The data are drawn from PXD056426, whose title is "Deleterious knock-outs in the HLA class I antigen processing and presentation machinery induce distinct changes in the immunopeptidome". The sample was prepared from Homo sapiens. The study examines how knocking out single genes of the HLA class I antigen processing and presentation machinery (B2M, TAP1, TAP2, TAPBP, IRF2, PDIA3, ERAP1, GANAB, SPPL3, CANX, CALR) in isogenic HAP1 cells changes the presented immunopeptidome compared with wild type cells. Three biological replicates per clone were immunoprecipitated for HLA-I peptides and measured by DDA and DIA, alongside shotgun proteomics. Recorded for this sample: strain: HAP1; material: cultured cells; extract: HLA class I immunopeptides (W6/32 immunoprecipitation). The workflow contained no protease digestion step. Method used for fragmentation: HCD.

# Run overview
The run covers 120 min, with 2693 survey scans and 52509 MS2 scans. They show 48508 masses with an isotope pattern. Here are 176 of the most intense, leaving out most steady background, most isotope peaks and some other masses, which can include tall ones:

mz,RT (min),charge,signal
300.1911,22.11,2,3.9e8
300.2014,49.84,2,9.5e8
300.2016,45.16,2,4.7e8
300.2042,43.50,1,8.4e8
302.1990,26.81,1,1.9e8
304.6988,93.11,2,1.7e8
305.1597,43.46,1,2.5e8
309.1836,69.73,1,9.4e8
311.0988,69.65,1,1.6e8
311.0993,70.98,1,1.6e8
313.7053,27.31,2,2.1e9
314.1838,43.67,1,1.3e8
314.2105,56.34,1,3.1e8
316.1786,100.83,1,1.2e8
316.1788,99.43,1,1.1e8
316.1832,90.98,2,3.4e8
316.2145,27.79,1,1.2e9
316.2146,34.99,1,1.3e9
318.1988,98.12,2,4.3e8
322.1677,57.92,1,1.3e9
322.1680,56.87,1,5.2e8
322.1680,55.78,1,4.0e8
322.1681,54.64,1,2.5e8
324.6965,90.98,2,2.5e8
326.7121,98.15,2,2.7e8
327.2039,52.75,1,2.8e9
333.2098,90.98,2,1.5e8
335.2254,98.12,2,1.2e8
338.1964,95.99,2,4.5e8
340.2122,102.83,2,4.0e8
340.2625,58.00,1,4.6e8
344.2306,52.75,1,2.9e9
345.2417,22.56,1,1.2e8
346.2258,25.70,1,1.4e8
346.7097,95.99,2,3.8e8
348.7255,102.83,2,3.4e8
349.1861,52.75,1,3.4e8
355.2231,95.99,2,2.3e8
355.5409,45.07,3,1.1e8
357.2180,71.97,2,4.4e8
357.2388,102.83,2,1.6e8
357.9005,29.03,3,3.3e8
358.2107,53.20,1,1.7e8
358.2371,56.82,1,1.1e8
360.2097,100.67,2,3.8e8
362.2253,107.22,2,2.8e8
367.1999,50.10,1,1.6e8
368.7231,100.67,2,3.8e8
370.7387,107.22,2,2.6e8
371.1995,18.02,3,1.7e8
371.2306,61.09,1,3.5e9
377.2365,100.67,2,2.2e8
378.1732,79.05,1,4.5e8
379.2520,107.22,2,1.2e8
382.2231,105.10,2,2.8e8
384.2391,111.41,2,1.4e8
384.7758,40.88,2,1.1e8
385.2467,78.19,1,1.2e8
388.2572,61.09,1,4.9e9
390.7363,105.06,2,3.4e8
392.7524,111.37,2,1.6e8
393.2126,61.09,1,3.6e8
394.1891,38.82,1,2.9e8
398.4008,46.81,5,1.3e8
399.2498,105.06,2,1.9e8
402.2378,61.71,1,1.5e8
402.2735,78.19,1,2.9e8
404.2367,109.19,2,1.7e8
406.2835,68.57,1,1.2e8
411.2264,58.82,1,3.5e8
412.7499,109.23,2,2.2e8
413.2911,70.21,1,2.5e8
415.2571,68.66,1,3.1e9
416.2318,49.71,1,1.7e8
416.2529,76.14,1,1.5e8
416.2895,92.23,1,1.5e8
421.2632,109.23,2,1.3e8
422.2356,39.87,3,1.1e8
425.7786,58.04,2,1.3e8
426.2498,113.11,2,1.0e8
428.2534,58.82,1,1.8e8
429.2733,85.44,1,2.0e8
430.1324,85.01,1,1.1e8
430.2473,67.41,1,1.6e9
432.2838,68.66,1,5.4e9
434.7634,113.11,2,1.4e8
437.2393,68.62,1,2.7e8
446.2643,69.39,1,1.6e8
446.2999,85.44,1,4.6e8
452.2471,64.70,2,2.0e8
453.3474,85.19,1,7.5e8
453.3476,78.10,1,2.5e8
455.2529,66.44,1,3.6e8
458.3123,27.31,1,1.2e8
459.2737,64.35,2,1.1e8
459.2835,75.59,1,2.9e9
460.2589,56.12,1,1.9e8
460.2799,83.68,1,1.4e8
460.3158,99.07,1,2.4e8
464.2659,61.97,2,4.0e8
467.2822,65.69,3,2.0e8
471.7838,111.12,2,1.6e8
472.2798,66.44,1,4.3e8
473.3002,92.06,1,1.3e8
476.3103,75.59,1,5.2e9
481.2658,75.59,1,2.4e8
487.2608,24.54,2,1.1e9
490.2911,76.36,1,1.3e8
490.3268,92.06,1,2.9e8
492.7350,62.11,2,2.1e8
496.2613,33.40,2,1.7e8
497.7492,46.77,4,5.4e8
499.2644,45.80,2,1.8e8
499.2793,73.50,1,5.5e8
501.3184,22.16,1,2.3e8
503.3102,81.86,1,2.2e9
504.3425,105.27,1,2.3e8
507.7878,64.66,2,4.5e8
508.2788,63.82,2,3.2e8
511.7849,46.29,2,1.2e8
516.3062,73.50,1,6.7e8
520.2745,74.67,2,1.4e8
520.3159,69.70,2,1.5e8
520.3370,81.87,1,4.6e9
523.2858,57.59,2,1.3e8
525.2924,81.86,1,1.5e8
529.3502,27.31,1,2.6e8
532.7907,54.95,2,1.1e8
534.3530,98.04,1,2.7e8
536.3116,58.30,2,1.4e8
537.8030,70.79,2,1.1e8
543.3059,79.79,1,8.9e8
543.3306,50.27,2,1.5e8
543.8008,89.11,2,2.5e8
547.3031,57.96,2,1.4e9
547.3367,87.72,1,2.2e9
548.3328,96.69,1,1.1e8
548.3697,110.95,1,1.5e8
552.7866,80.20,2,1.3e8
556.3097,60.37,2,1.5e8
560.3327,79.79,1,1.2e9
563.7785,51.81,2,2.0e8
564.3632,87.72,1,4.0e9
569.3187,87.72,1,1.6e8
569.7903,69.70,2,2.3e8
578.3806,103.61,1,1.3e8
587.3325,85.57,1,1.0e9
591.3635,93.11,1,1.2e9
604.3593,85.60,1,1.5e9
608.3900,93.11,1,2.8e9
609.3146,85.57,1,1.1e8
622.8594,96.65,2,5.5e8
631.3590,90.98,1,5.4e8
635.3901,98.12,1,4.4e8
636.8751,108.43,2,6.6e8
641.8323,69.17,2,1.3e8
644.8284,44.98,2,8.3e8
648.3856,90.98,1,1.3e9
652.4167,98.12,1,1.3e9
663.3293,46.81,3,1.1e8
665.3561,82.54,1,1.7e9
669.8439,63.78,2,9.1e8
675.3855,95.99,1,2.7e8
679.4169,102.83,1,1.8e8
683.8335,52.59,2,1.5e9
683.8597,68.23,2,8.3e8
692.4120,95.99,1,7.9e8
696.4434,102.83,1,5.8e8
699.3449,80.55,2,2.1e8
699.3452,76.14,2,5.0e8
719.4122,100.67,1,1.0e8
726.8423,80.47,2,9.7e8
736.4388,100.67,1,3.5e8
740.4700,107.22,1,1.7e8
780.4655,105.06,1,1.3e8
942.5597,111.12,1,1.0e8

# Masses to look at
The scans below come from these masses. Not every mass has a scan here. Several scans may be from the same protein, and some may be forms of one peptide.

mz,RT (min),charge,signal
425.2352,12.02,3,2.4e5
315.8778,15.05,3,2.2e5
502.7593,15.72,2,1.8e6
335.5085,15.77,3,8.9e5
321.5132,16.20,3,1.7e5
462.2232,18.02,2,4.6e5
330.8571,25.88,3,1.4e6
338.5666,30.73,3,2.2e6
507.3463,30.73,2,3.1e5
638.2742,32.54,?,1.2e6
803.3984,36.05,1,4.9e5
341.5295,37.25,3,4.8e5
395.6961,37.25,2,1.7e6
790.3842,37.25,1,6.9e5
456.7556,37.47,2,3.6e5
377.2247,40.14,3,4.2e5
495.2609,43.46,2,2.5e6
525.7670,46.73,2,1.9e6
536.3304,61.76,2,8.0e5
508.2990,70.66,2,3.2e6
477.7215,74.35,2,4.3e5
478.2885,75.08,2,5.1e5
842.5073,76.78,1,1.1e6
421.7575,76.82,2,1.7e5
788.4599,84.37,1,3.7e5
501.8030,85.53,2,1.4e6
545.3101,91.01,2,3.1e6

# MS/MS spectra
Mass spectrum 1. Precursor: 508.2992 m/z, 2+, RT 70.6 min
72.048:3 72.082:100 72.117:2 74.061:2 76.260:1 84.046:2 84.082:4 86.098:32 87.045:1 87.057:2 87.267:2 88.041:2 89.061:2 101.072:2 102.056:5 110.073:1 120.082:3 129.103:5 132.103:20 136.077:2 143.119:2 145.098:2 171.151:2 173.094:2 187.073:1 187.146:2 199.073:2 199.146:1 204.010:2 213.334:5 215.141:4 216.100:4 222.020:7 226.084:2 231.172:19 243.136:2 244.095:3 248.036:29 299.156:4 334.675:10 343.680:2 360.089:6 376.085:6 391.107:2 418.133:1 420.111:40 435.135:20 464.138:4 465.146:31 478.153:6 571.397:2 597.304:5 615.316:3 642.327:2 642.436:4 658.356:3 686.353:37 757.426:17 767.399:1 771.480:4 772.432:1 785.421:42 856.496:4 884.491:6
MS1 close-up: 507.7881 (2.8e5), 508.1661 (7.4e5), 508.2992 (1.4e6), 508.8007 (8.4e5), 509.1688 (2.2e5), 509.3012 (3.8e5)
Annotated peaks: 72.082: imm. V, 74.061: imm. T, 84.046: imm. E-H2O, 86.098: imm. L/I, 102.056: imm. E, 132.103: y1, 145.098: int TA-CO, 171.151: int VV-CO, 173.094: int TA, 199.146: int VV, 231.172: y2, 299.156: b5-H2O 2+, 334.675: b6-H2O 2+, 343.680: b6 2+, 597.304: b5-H2O, 615.316: b5, 658.356: a6, 686.353: b6, 757.426: a7, 785.421: b7, 856.496: a8, 884.491: b8
Candidates, best first:
1. REEVTAVVL | 98%
From: Tyrosine-protein kinase ABL2 (ABL2, P42684)

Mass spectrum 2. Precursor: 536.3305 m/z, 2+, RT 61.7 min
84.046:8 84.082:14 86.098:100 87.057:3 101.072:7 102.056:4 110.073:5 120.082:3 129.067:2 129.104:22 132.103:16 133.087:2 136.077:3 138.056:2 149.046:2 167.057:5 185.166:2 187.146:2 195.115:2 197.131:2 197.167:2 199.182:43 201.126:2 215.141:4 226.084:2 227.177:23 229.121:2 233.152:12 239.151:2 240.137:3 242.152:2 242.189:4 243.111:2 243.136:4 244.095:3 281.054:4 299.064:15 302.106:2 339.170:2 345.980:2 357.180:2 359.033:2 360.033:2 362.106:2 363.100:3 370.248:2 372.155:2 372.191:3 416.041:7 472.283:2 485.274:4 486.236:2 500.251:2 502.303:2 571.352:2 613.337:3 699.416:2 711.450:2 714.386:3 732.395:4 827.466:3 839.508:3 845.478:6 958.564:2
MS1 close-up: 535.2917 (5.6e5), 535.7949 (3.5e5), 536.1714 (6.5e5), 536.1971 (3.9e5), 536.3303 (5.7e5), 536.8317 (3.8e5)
Annotated peaks: 84.046: imm. Q-NH3, 84.082: imm. K-NH3, 86.098: imm. L/I, 101.072: imm. Q, 132.103: y1, 199.182: a2, 215.141: y2-H2O, 227.177: b2, 233.152: y2, 242.189: int IK, 244.095: int QD, 370.248: int IKQ, 372.155: int QDQ, 372.191: int KQD, 485.274: int IKQD, 500.251: int KQDQ, 711.450: b6, 714.386: y6-H2O, 732.395: y6, 827.466: y7-H2O, 839.508: b7, 845.478: y7, 958.564: y8
Candidates, best first:
1. ILIKQDQTL | 99%
From: Kinesin-like protein KIF20A (KIF20A, O95235)

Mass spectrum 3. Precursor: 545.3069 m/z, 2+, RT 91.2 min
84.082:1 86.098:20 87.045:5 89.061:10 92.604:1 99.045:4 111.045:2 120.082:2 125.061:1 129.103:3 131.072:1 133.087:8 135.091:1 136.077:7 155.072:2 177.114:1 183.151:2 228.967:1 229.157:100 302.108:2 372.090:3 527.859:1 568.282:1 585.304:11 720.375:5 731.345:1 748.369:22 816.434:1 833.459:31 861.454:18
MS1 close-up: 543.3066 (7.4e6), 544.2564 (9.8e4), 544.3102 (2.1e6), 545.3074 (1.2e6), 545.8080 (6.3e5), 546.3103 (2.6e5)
Annotated peaks: 86.098: imm. L/I, 136.077: imm. Y, 229.157: y2, 568.282: b5-NH3, 585.304: b5, 720.375: a6, 731.345: b6-NH3, 748.369: b6, 833.459: a7, 861.454: b7
Candidates, best first:
1. REGLEYIPL | 90%
From: Delta(24)-sterol reductase (DHCR24, Q15392)

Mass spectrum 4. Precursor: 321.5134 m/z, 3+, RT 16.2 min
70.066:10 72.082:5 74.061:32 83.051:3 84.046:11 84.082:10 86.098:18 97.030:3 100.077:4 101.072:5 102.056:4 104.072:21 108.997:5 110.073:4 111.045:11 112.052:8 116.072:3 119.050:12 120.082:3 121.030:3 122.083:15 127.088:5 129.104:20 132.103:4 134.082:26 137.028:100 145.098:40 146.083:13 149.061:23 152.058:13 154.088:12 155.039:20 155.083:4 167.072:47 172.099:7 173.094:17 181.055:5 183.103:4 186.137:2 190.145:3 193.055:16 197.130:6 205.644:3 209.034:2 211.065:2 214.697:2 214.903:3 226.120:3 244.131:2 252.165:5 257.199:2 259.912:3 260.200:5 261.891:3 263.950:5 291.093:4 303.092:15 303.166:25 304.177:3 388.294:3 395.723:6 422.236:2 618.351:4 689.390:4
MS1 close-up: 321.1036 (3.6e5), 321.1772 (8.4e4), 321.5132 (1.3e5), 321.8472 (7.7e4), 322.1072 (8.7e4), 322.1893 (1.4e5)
Annotated peaks: 74.061: a1, 84.082: imm. K-NH3, 86.098: imm. L/I, 132.103: y1, 145.098: a2, 155.083: b2-H2O, 173.094: b2, 186.137: y3-NH3 2+, 226.120: int ATA-H2O, 244.131: int ATA, 252.165: y4 2+, 260.200: y2, 388.294: y3, 395.723: y7 2+, 422.236: y8-H2O 2+, 618.351: y5, 689.390: y6
Candidates, best first:
1. TATADDKKL | 99%
From: Transcription factor BTF3 (BTF3, P20290) (or a close relative)

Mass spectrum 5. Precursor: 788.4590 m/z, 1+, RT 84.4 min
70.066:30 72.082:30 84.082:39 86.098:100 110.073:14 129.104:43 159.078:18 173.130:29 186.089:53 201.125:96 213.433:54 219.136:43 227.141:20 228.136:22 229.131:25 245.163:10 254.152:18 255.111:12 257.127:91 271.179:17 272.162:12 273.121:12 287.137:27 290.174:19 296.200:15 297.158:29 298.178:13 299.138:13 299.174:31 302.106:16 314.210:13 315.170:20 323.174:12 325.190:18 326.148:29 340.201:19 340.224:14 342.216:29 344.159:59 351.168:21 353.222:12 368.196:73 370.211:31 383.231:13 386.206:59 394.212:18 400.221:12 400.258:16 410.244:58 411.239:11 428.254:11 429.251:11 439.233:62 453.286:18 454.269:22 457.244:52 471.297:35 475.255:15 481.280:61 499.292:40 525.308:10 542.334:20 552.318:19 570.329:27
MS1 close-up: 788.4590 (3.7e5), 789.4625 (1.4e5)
Annotated peaks: 86.098: imm. L/I, 173.130: a2, 186.089: int GGA, 201.125: b2, 219.136: y2, 228.136: int IGG, 257.127: int GGAA, 272.162: y3-H2O, 287.137: int GAAS, 290.174: y3, 299.174: int IGGA, 314.210: b3, 353.222: b4-H2O, 400.221: y5-H2O, 400.258: a5, 410.244: b5-H2O, 428.254: b5, 457.244: y6-H2O, 471.297: a6, 475.255: y6, 481.280: b6-H2O, 499.292: b6, 542.334: a7, 552.318: b7-H2O, 570.329: b7
Candidates, best first:
1. SLIGGAASL | 99%
From: Neutral amino acid transporter B(0) (SLC1A5, Q15758)

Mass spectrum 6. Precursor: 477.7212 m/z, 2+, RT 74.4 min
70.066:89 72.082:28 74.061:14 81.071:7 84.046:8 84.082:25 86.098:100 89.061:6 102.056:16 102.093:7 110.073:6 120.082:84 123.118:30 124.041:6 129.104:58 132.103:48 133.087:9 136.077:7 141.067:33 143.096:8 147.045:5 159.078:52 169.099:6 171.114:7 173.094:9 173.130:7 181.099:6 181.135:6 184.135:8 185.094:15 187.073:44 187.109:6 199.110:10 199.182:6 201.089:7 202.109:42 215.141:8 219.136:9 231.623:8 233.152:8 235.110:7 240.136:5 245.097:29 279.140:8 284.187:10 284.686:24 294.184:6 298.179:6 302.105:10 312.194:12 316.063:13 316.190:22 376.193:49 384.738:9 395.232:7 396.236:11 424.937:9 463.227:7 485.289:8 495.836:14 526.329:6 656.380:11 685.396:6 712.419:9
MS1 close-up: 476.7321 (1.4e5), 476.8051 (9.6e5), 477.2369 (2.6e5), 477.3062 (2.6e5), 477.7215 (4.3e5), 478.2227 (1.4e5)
Annotated peaks: 70.066: imm. P, 84.046: imm. E-H2O, 86.098: imm. L/I, 102.056: imm. E, 120.082: imm. F, 132.103: y1, 159.078: a2, 185.094: int SP, 187.073: b2, 215.141: y2-CH4SO, 235.110: int FS, 245.097: int PM[Oxidation], 279.140: y2, 312.194: y3-CH4SO, 376.193: y3, 463.227: y4
Candidates, best first:
1. GEFSASPM[Oxidation]L | 99%
From: Serine/arginine repetitive matrix protein 2 (SRRM2, Q9UQ35)

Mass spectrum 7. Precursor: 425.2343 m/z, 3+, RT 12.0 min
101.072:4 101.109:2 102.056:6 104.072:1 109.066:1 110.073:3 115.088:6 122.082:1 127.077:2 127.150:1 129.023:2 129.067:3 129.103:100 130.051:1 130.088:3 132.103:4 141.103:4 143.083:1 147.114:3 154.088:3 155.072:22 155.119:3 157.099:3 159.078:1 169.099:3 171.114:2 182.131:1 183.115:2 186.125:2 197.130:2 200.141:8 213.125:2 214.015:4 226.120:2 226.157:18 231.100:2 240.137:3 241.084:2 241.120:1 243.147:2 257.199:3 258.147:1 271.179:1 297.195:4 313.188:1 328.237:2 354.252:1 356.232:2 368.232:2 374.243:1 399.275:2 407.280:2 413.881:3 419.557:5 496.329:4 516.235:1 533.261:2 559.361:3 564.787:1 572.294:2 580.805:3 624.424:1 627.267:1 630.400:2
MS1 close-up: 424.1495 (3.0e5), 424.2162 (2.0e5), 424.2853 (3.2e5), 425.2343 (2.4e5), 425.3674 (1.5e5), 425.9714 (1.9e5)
Annotated peaks: 101.072: imm. Q, 101.109: a1, 102.056: imm. E, 132.103: y1, 240.137: b2-H2O, 241.120: b2-NH3, 258.147: b2, 356.232: y3-H2O, 374.243: y3, 419.557: precursor-NH3 3+, 516.235: b4, 559.361: y5, 564.787: y10-NH3 2+, 627.267: b5-NH3, 630.400: y6
Candidates, best first:
1. KEEEQAGKNKL | 90%
From: RWD domain-containing protein 1 (RWDD1, Q9H446)

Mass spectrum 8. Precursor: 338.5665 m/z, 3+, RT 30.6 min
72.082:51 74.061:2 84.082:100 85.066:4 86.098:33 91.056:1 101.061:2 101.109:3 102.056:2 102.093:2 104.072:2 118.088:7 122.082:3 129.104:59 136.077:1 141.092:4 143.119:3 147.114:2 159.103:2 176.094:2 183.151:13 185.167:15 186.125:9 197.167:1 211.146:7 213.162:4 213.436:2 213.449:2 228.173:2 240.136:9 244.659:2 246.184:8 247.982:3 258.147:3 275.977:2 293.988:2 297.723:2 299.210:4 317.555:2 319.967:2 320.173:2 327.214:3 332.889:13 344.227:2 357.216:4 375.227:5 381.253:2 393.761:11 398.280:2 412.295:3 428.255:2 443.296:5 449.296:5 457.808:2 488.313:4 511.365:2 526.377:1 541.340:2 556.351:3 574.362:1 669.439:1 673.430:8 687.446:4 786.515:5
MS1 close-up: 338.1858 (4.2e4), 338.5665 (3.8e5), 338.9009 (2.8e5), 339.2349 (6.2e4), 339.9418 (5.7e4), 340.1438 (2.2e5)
Annotated peaks: 72.082: imm. V, 84.082: imm. K-NH3, 86.098: imm. L/I, 101.109: a1, 102.056: imm. E, 118.088: y1, 211.146: b2-NH3, 228.173: b2, 244.659: y4 2+, 246.184: y2, 299.210: int LGK, 332.889: precursor-NH3 3+, 357.216: y3-H2O, 375.227: y3, 381.253: b4-NH3, 393.761: y7 2+, 398.280: b4, 412.295: int LGKI, 428.255: int GKIE, 443.296: y8 2+, 488.313: y4, 526.377: b5, 673.430: y6, 786.515: y7
Candidates, best first:
1. KVLGKIEKV | 99%
From: Lipopolysaccharide-responsive and beige-like anchor protein (LRBA, P50851)

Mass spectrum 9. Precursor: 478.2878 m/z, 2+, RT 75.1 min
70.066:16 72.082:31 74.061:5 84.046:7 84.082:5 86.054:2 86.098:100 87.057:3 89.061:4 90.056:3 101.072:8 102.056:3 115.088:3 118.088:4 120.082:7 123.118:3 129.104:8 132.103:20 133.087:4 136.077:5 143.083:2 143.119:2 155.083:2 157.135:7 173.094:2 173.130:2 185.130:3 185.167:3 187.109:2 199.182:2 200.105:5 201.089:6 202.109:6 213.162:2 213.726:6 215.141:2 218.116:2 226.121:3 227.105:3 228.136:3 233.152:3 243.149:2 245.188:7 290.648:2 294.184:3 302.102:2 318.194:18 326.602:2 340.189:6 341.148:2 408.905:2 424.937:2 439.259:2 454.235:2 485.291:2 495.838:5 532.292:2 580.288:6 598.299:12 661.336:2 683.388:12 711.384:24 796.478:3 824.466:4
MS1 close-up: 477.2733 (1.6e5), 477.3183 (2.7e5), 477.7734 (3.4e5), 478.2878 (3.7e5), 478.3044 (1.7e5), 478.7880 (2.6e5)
Annotated peaks: 70.066: imm. P, 84.046: imm. E-H2O, 86.098: imm. L/I, 102.056: imm. E, 132.103: y1, 155.083: int PG, 173.094: int EA-CO, 201.089: int EA, 226.121: int APG, 245.188: y2, 290.648: b6-H2O 2+, 580.288: b6-H2O, 598.299: b6, 683.388: a7, 711.384: b7, 796.478: a8, 824.466: b8
Candidates, best first:
1. REAPGSLLL | 95%
From: Alpha-ketoglutarate-dependent dioxygenase alkB homolog 4 (ALKBH4, Q9NXW9)

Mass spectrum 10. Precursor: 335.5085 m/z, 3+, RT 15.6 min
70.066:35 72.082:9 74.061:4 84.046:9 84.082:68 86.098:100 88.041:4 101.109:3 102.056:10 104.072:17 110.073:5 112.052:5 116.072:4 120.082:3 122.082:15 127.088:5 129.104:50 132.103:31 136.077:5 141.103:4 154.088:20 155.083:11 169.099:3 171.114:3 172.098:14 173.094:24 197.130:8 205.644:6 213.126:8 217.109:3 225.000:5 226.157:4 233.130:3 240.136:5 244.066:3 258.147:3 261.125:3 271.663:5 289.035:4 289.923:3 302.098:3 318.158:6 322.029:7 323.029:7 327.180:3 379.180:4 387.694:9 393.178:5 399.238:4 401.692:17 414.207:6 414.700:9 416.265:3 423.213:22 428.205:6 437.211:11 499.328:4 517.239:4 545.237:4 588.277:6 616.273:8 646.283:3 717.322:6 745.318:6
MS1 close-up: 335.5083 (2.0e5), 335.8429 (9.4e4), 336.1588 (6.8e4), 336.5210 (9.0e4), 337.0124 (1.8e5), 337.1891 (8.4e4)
Annotated peaks: 84.046: imm. E-H2O, 84.082: imm. K-NH3, 86.098: imm. L/I, 88.041: imm. D, 101.109: a1, 102.056: imm. E, 132.103: y1, 173.094: b3 2+, 240.136: b2-H2O, 258.147: b2, 393.178: b7-NH3 2+, 401.692: b7 2+, 428.205: b8-H2O 2+, 437.211: b8 2+
Candidates, best first:
1. KESGDREAL | 99%
From: Ketosamine-3-kinase (FN3KRP, Q9HA64)

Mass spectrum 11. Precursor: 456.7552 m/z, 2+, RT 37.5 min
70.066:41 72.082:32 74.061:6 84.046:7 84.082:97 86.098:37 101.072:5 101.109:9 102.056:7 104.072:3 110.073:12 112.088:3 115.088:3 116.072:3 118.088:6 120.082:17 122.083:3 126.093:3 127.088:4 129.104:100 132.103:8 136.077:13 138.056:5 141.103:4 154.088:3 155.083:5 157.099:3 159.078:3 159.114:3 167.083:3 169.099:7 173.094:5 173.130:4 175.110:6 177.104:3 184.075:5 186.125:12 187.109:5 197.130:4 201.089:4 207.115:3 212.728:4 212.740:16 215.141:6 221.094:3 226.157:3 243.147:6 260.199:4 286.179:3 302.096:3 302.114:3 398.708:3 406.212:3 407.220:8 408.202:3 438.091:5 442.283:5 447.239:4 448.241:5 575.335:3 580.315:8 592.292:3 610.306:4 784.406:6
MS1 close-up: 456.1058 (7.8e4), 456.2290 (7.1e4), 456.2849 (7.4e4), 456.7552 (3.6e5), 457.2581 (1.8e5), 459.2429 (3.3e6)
Annotated peaks: 72.082: imm. V, 84.082: imm. K-NH3, 101.109: a1, 118.088: y1, 120.082: imm. F, 136.077: imm. Y, 157.099: y2-H2O, 169.099: b2-NH3, 175.110: y2, 186.125: b2, 243.147: int GGK, 406.212: int GGKY, 447.239: b5, 448.241: precursor-NH3 2+, 575.335: b6, 580.315: y6, 784.406: y8
Candidates, best first:
1. KGFGGKYGV | 99%
From: Hematopoietic lineage cell-specific protein (HCLS1, P14317) (or a close relative)

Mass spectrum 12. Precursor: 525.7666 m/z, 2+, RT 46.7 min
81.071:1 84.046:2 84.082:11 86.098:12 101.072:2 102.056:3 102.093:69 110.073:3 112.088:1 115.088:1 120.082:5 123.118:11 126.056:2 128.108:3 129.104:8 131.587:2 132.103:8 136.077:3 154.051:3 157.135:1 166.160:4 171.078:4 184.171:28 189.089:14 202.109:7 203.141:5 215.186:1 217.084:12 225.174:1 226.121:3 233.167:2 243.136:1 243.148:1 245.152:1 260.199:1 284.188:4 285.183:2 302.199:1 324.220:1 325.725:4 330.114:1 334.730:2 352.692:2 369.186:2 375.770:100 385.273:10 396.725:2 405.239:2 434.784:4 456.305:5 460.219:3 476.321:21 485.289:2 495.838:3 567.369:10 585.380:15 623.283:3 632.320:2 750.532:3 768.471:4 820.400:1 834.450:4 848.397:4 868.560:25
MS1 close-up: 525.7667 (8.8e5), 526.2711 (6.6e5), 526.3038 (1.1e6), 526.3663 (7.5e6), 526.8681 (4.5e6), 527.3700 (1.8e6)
Annotated peaks: 84.046: imm. E-H2O, 84.082: imm. K-NH3, 86.098: imm. L/I, 102.056: imm. E, 132.103: y1, 189.089: a2, 217.084: b2, 260.199: y2, 460.219: b8 2+, 834.450: y7
Candidates, best first:
1. SEEAM[Oxidation]INKL | 70%
2. SESRYPQAL | 10%
From: Cullin-2 (CUL2, Q13617), if the peptide is right

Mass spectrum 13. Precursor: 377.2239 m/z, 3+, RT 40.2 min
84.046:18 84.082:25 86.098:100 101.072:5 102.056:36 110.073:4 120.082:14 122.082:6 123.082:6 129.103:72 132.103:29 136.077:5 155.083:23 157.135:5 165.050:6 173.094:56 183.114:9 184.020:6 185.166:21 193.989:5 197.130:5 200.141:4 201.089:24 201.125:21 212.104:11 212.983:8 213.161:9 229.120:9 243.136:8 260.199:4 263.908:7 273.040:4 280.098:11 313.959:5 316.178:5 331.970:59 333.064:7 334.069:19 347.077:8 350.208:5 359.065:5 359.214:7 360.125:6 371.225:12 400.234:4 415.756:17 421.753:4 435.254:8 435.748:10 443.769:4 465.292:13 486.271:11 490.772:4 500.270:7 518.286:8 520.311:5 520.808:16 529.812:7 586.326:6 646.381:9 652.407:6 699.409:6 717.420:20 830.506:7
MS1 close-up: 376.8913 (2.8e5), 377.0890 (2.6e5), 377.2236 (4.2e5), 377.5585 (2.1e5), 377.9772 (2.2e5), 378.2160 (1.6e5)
Annotated peaks: 84.046: imm. E-H2O, 84.082: imm. K-NH3, 86.098: imm. L/I, 102.056: imm. E, 132.103: y1, 173.094: a2, 185.166: int VL-CO, 200.141: int AK, 201.089: b2, 201.125: int EV-CO, 213.161: int VL, 229.120: int EV, 243.136: y2-H2O, 350.208: y6-H2O 2+, 359.214: y6 2+, 415.756: y7 2+, 465.292: y8 2+, 500.270: y4-H2O, 518.286: y4, 520.808: y9-H2O 2+, 529.812: y9 2+, 646.381: y5, 699.409: y6-H2O, 717.420: y6, 830.506: y7
Candidates, best first:
1. AEVLAKKEEL | 99%
From: S phase cyclin A-associated protein in the endoplasmic reticulum (SCAPER, Q9BY12)

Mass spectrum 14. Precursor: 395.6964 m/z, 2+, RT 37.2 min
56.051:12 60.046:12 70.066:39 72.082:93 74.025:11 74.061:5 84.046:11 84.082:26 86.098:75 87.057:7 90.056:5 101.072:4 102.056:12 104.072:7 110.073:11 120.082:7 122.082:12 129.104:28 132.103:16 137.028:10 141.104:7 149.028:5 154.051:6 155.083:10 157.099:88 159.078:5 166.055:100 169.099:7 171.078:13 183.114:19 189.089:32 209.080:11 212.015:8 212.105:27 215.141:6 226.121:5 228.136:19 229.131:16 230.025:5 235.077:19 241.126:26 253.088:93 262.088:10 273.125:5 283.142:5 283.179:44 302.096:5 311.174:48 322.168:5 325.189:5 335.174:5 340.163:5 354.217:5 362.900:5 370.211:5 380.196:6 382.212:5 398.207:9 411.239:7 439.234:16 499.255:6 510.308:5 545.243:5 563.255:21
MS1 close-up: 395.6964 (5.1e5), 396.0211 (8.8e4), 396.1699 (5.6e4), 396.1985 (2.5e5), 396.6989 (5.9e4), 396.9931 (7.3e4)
Annotated peaks: 60.046: imm. S, 70.066: imm. P, 72.082: imm. V, 102.056: y1-CH4SO, 129.104: a2, 141.104: int AP-CO, 155.083: int PG, 157.099: b2, 166.055: y1, 169.099: int AP, 189.089: y2-CH4SO, 212.105: int PGG, 226.121: int GAP, 228.136: b3, 235.077: y2-H2O, 253.088: y2, 283.142: int GAPG, 311.174: int PGGV, 325.189: b4, 354.217: a5, 382.212: b5, 398.207: int PGGVS, 411.239: a6, 439.234: b6, 499.255: y6-CH4SO, 545.243: y6-H2O, 563.255: y6
Candidates, best first:
1. VGAPGGVSM[Oxidation] | 99%
From: Golgi-associated PDZ and coiled-coil motif-containing protein (GOPC, Q9HD26)

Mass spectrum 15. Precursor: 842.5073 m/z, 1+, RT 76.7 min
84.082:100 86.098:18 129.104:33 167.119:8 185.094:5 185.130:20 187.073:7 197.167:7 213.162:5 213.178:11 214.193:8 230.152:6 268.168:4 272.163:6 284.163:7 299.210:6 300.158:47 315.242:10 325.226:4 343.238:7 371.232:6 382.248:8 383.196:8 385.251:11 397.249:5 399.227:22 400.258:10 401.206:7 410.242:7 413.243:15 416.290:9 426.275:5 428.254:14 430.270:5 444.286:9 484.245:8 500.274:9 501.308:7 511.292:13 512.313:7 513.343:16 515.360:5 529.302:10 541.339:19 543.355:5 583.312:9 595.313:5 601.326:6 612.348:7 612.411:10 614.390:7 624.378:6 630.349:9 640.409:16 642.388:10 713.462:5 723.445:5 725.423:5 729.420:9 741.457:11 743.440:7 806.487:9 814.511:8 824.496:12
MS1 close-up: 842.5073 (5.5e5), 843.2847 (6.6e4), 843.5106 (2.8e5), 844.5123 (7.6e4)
Annotated peaks: 86.098: imm. L/I, 213.162: b2, 284.163: y3-H2O, 343.238: a4, 371.232: b4, 397.249: y4-H2O, 400.258: a5, 410.242: b5-H2O, 428.254: b5, 511.292: y6-H2O, 513.343: a6, 529.302: y6, 541.339: b6, 630.349: y7, 725.423: b8, 729.420: y8, 824.496: precursor-H2O
Candidates, best first:
1. IVTGGISPV | 98%
From: Lipopolysaccharide-responsive and beige-like anchor protein (LRBA, P50851)

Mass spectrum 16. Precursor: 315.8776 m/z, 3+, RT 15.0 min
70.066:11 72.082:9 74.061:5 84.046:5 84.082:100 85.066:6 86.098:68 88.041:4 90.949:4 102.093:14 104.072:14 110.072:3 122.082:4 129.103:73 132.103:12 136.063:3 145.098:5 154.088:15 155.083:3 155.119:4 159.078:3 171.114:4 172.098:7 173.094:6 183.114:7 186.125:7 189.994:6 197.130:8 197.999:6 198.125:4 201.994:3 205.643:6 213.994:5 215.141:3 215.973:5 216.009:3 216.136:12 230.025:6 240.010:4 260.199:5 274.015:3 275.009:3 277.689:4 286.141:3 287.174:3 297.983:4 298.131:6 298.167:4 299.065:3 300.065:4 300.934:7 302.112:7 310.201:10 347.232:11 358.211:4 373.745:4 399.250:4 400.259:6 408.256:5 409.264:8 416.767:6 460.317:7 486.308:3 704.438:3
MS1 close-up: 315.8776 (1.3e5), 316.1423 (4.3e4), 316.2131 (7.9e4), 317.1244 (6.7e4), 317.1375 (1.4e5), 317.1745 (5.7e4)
Annotated peaks: 74.061: imm. T, 84.082: imm. K-NH3, 86.098: imm. L/I, 132.103: y1, 183.114: b2-NH3, 260.199: y2, 287.174: int TGK, 310.201: precursor-NH3 3+, 347.232: y3, 358.211: b4, 373.745: y7 2+, 399.250: b8-NH3 2+, 400.259: y8-H2O 2+, 409.264: y8 2+, 460.317: y4, 486.308: b5
Candidates, best first:
1. KATGKISKL | 90%
2. KTQKLSKI | 5%
From: RuvB-like 2 (RUVBL2, Q9Y230)

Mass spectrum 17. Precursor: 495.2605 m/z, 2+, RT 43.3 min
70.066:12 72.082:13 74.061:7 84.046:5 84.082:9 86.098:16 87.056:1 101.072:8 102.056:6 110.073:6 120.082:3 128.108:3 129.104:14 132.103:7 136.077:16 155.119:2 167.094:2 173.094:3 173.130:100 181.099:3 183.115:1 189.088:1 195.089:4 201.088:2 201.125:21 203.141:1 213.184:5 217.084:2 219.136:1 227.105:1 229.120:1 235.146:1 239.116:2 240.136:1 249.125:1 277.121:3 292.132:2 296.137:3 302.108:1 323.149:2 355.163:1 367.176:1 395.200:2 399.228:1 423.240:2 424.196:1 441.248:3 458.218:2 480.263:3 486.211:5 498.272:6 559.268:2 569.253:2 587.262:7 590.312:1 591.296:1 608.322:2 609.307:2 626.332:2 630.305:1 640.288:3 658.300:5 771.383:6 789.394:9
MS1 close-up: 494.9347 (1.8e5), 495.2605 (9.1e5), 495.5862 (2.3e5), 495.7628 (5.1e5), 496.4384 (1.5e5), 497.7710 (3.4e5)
Annotated peaks: 72.082: imm. V, 74.061: a1, 84.046: imm. Q-NH3, 86.098: imm. L/I, 101.072: imm. Q, 110.073: imm. H, 132.103: y1, 136.077: imm. Y, 167.094: int GH-CO, 173.094: int TA, 173.130: a2, 183.115: b2-H2O, 195.089: int GH, 201.125: b2, 203.141: y2, 239.116: int HT, 292.132: int YQ, 296.137: int GHT, 323.149: int QGH, 367.176: int GHTA, 395.200: y7 2+, 423.240: y4-H2O, 424.196: int QGHT, 441.248: y4, 480.263: y5-H2O, 486.211: int YQGH, 498.272: y5, 608.322: y6-H2O, 609.307: y6-NH3, 626.332: y6, 771.383: y7-H2O, 789.394: y7
Candidates, best first:
1. TVYQGHTAL | 99%
From: Inactive tyrosine-protein kinase 7 (PTK7, Q13308)

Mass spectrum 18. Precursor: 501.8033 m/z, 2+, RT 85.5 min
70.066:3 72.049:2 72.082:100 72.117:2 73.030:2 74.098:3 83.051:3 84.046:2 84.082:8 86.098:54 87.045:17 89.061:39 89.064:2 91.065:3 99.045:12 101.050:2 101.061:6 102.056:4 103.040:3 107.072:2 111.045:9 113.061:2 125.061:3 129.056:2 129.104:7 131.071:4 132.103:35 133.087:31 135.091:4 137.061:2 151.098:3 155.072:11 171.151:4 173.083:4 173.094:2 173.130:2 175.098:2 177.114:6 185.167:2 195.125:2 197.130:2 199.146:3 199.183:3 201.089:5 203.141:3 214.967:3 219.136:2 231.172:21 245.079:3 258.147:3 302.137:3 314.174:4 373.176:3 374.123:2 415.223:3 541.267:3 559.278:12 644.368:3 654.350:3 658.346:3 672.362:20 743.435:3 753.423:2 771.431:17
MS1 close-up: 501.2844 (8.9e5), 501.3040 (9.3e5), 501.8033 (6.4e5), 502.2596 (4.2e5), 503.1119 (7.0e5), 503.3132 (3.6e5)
Annotated peaks: no assignments
Candidates, best first: no peptide assigned

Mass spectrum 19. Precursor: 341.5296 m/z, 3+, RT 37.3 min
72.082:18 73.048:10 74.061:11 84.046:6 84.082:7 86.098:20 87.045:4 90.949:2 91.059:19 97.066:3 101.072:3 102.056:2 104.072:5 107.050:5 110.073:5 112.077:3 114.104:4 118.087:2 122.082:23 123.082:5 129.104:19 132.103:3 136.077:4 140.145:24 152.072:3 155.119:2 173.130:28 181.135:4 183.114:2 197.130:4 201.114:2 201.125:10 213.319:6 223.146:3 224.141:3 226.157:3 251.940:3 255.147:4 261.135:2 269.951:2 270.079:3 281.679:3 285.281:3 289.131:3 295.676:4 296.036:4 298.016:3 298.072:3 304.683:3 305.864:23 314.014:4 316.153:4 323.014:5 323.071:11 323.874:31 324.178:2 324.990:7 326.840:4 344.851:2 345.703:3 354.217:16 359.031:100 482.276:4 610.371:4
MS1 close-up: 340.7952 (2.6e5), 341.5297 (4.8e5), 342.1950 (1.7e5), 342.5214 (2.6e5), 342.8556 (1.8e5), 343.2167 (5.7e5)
Annotated peaks: 72.082: imm. V, 74.061: a1, 84.082: imm. K-NH3, 86.098: imm. L/I, 110.073: imm. H, 118.087: y1, 173.130: a2, 183.114: b2-H2O, 201.125: b2, 255.147: y2, 316.153: b3, 345.703: y6-NH3 2+, 354.217: y6 2+, 482.276: y4, 610.371: y5
Candidates, best first:
1. TVDPKLNHV | 99%
From: Serine/arginine-rich splicing factor 11 (SRSF11, Q05519)

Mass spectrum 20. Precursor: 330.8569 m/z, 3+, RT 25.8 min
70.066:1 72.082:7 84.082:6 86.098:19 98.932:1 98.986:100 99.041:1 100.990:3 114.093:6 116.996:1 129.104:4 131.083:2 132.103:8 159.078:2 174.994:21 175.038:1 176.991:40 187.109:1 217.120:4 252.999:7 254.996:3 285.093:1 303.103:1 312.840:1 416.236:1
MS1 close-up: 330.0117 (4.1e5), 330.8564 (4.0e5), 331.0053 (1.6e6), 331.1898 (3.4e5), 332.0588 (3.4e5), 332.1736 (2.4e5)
Annotated peaks: 72.082: imm. V, 84.082: imm. K-NH3, 86.098: imm. L/I, 114.093: y1-H2O, 132.103: y1
Candidates, best first:
1. KETKDVSAL | 60%
From: RNA-binding protein PNO1 (PNO1, Q9NRX1), if the peptide is right

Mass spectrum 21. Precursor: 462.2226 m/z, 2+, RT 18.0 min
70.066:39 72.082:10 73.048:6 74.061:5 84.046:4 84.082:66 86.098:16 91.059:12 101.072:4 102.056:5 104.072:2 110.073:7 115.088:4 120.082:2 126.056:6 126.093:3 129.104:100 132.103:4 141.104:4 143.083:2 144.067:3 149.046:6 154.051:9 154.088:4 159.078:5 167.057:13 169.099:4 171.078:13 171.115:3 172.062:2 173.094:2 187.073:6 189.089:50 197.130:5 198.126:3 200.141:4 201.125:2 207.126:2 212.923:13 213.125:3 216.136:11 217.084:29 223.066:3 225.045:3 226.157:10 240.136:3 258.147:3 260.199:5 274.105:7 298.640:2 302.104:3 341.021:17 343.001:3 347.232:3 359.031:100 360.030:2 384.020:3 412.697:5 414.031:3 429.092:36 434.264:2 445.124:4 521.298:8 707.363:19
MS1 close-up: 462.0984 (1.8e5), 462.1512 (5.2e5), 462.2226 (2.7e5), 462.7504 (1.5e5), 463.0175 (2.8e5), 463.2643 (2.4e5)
Annotated peaks: 84.046: imm. E-H2O, 84.082: imm. K-NH3, 86.098: imm. L/I, 102.056: imm. E, 132.103: y1, 189.089: a2, 217.084: b2, 260.199: y2, 274.105: b3, 347.232: y3, 434.264: y4, 521.298: y5, 707.363: y7
Candidates, best first:
1. SEGESSSKL | 99%
From: Protein Hook homolog 1 (HOOK1, Q9UJC3)

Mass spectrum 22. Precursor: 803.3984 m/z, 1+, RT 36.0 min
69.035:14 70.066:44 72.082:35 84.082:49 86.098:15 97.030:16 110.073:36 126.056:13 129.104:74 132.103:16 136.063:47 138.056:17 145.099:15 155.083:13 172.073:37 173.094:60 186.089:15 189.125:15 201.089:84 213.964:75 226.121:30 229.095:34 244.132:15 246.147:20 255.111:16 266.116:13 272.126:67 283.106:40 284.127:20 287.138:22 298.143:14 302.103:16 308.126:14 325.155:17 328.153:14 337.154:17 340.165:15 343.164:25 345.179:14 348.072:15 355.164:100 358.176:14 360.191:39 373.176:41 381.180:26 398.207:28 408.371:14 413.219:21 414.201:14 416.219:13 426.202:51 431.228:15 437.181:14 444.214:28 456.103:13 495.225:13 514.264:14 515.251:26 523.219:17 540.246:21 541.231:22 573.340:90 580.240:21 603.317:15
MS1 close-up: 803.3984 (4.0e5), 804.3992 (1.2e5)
Annotated peaks: no assignments
Candidates, best first: unidentified

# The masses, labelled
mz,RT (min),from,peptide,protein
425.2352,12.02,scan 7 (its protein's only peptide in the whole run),KEEEQAGKNKL,RWDD1 (rests on one peptide)
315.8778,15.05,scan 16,KATGKISKL,RUVBL2
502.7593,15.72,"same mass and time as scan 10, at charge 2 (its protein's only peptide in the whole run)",KESGDREAL,FN3KRP (rests on one peptide)
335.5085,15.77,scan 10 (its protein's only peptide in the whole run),KESGDREAL,FN3KRP (rests on one peptide)
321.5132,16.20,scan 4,TATADDKKL,BTF3 (or a close relative)
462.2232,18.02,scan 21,SEGESSSKL,HOOK1
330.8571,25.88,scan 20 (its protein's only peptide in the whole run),KETKDVSAL (uncertain),"PNO1, if the peptide is right (rests on one peptide)"
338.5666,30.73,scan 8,KVLGKIEKV,LRBA
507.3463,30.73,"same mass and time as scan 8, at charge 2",KVLGKIEKV,LRBA
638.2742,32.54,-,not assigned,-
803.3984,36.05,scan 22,not assigned,-
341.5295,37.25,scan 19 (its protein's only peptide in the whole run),TVDPKLNHV,SRSF11 (rests on one peptide)
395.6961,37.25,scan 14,VGAPGGVSM[Oxidation],GOPC
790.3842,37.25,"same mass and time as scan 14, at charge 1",VGAPGGVSM[Oxidation],GOPC
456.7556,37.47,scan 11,KGFGGKYGV,HCLS1 (or a close relative)
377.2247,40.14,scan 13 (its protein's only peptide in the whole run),AEVLAKKEEL,SCAPER (rests on one peptide)
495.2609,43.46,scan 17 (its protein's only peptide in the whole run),TVYQGHTAL,PTK7 (rests on one peptide)
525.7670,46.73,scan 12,SEEAM[Oxidation]INKL (uncertain),"CUL2, if the peptide is right"
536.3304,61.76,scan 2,ILIKQDQTL,KIF20A
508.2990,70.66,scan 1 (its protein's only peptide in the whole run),REEVTAVVL,ABL2 (rests on one peptide)
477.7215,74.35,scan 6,GEFSASPM[Oxidation]L,SRRM2
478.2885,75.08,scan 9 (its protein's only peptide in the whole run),REAPGSLLL,ALKBH4 (rests on one peptide)
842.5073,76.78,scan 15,IVTGGISPV,LRBA
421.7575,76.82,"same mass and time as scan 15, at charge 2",IVTGGISPV,LRBA
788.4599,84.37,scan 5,SLIGGAASL,SLC1A5
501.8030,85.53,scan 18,not assigned,-
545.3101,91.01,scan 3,REGLEYIPL,DHCR24

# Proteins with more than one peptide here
- Scans 8 and 15: 2 peptides of Lipopolysaccharide-responsive and beige-like anchor protein (LRBA, P50851). These scans cover residues 136-144 and 1492-1500 of its 2863 residues.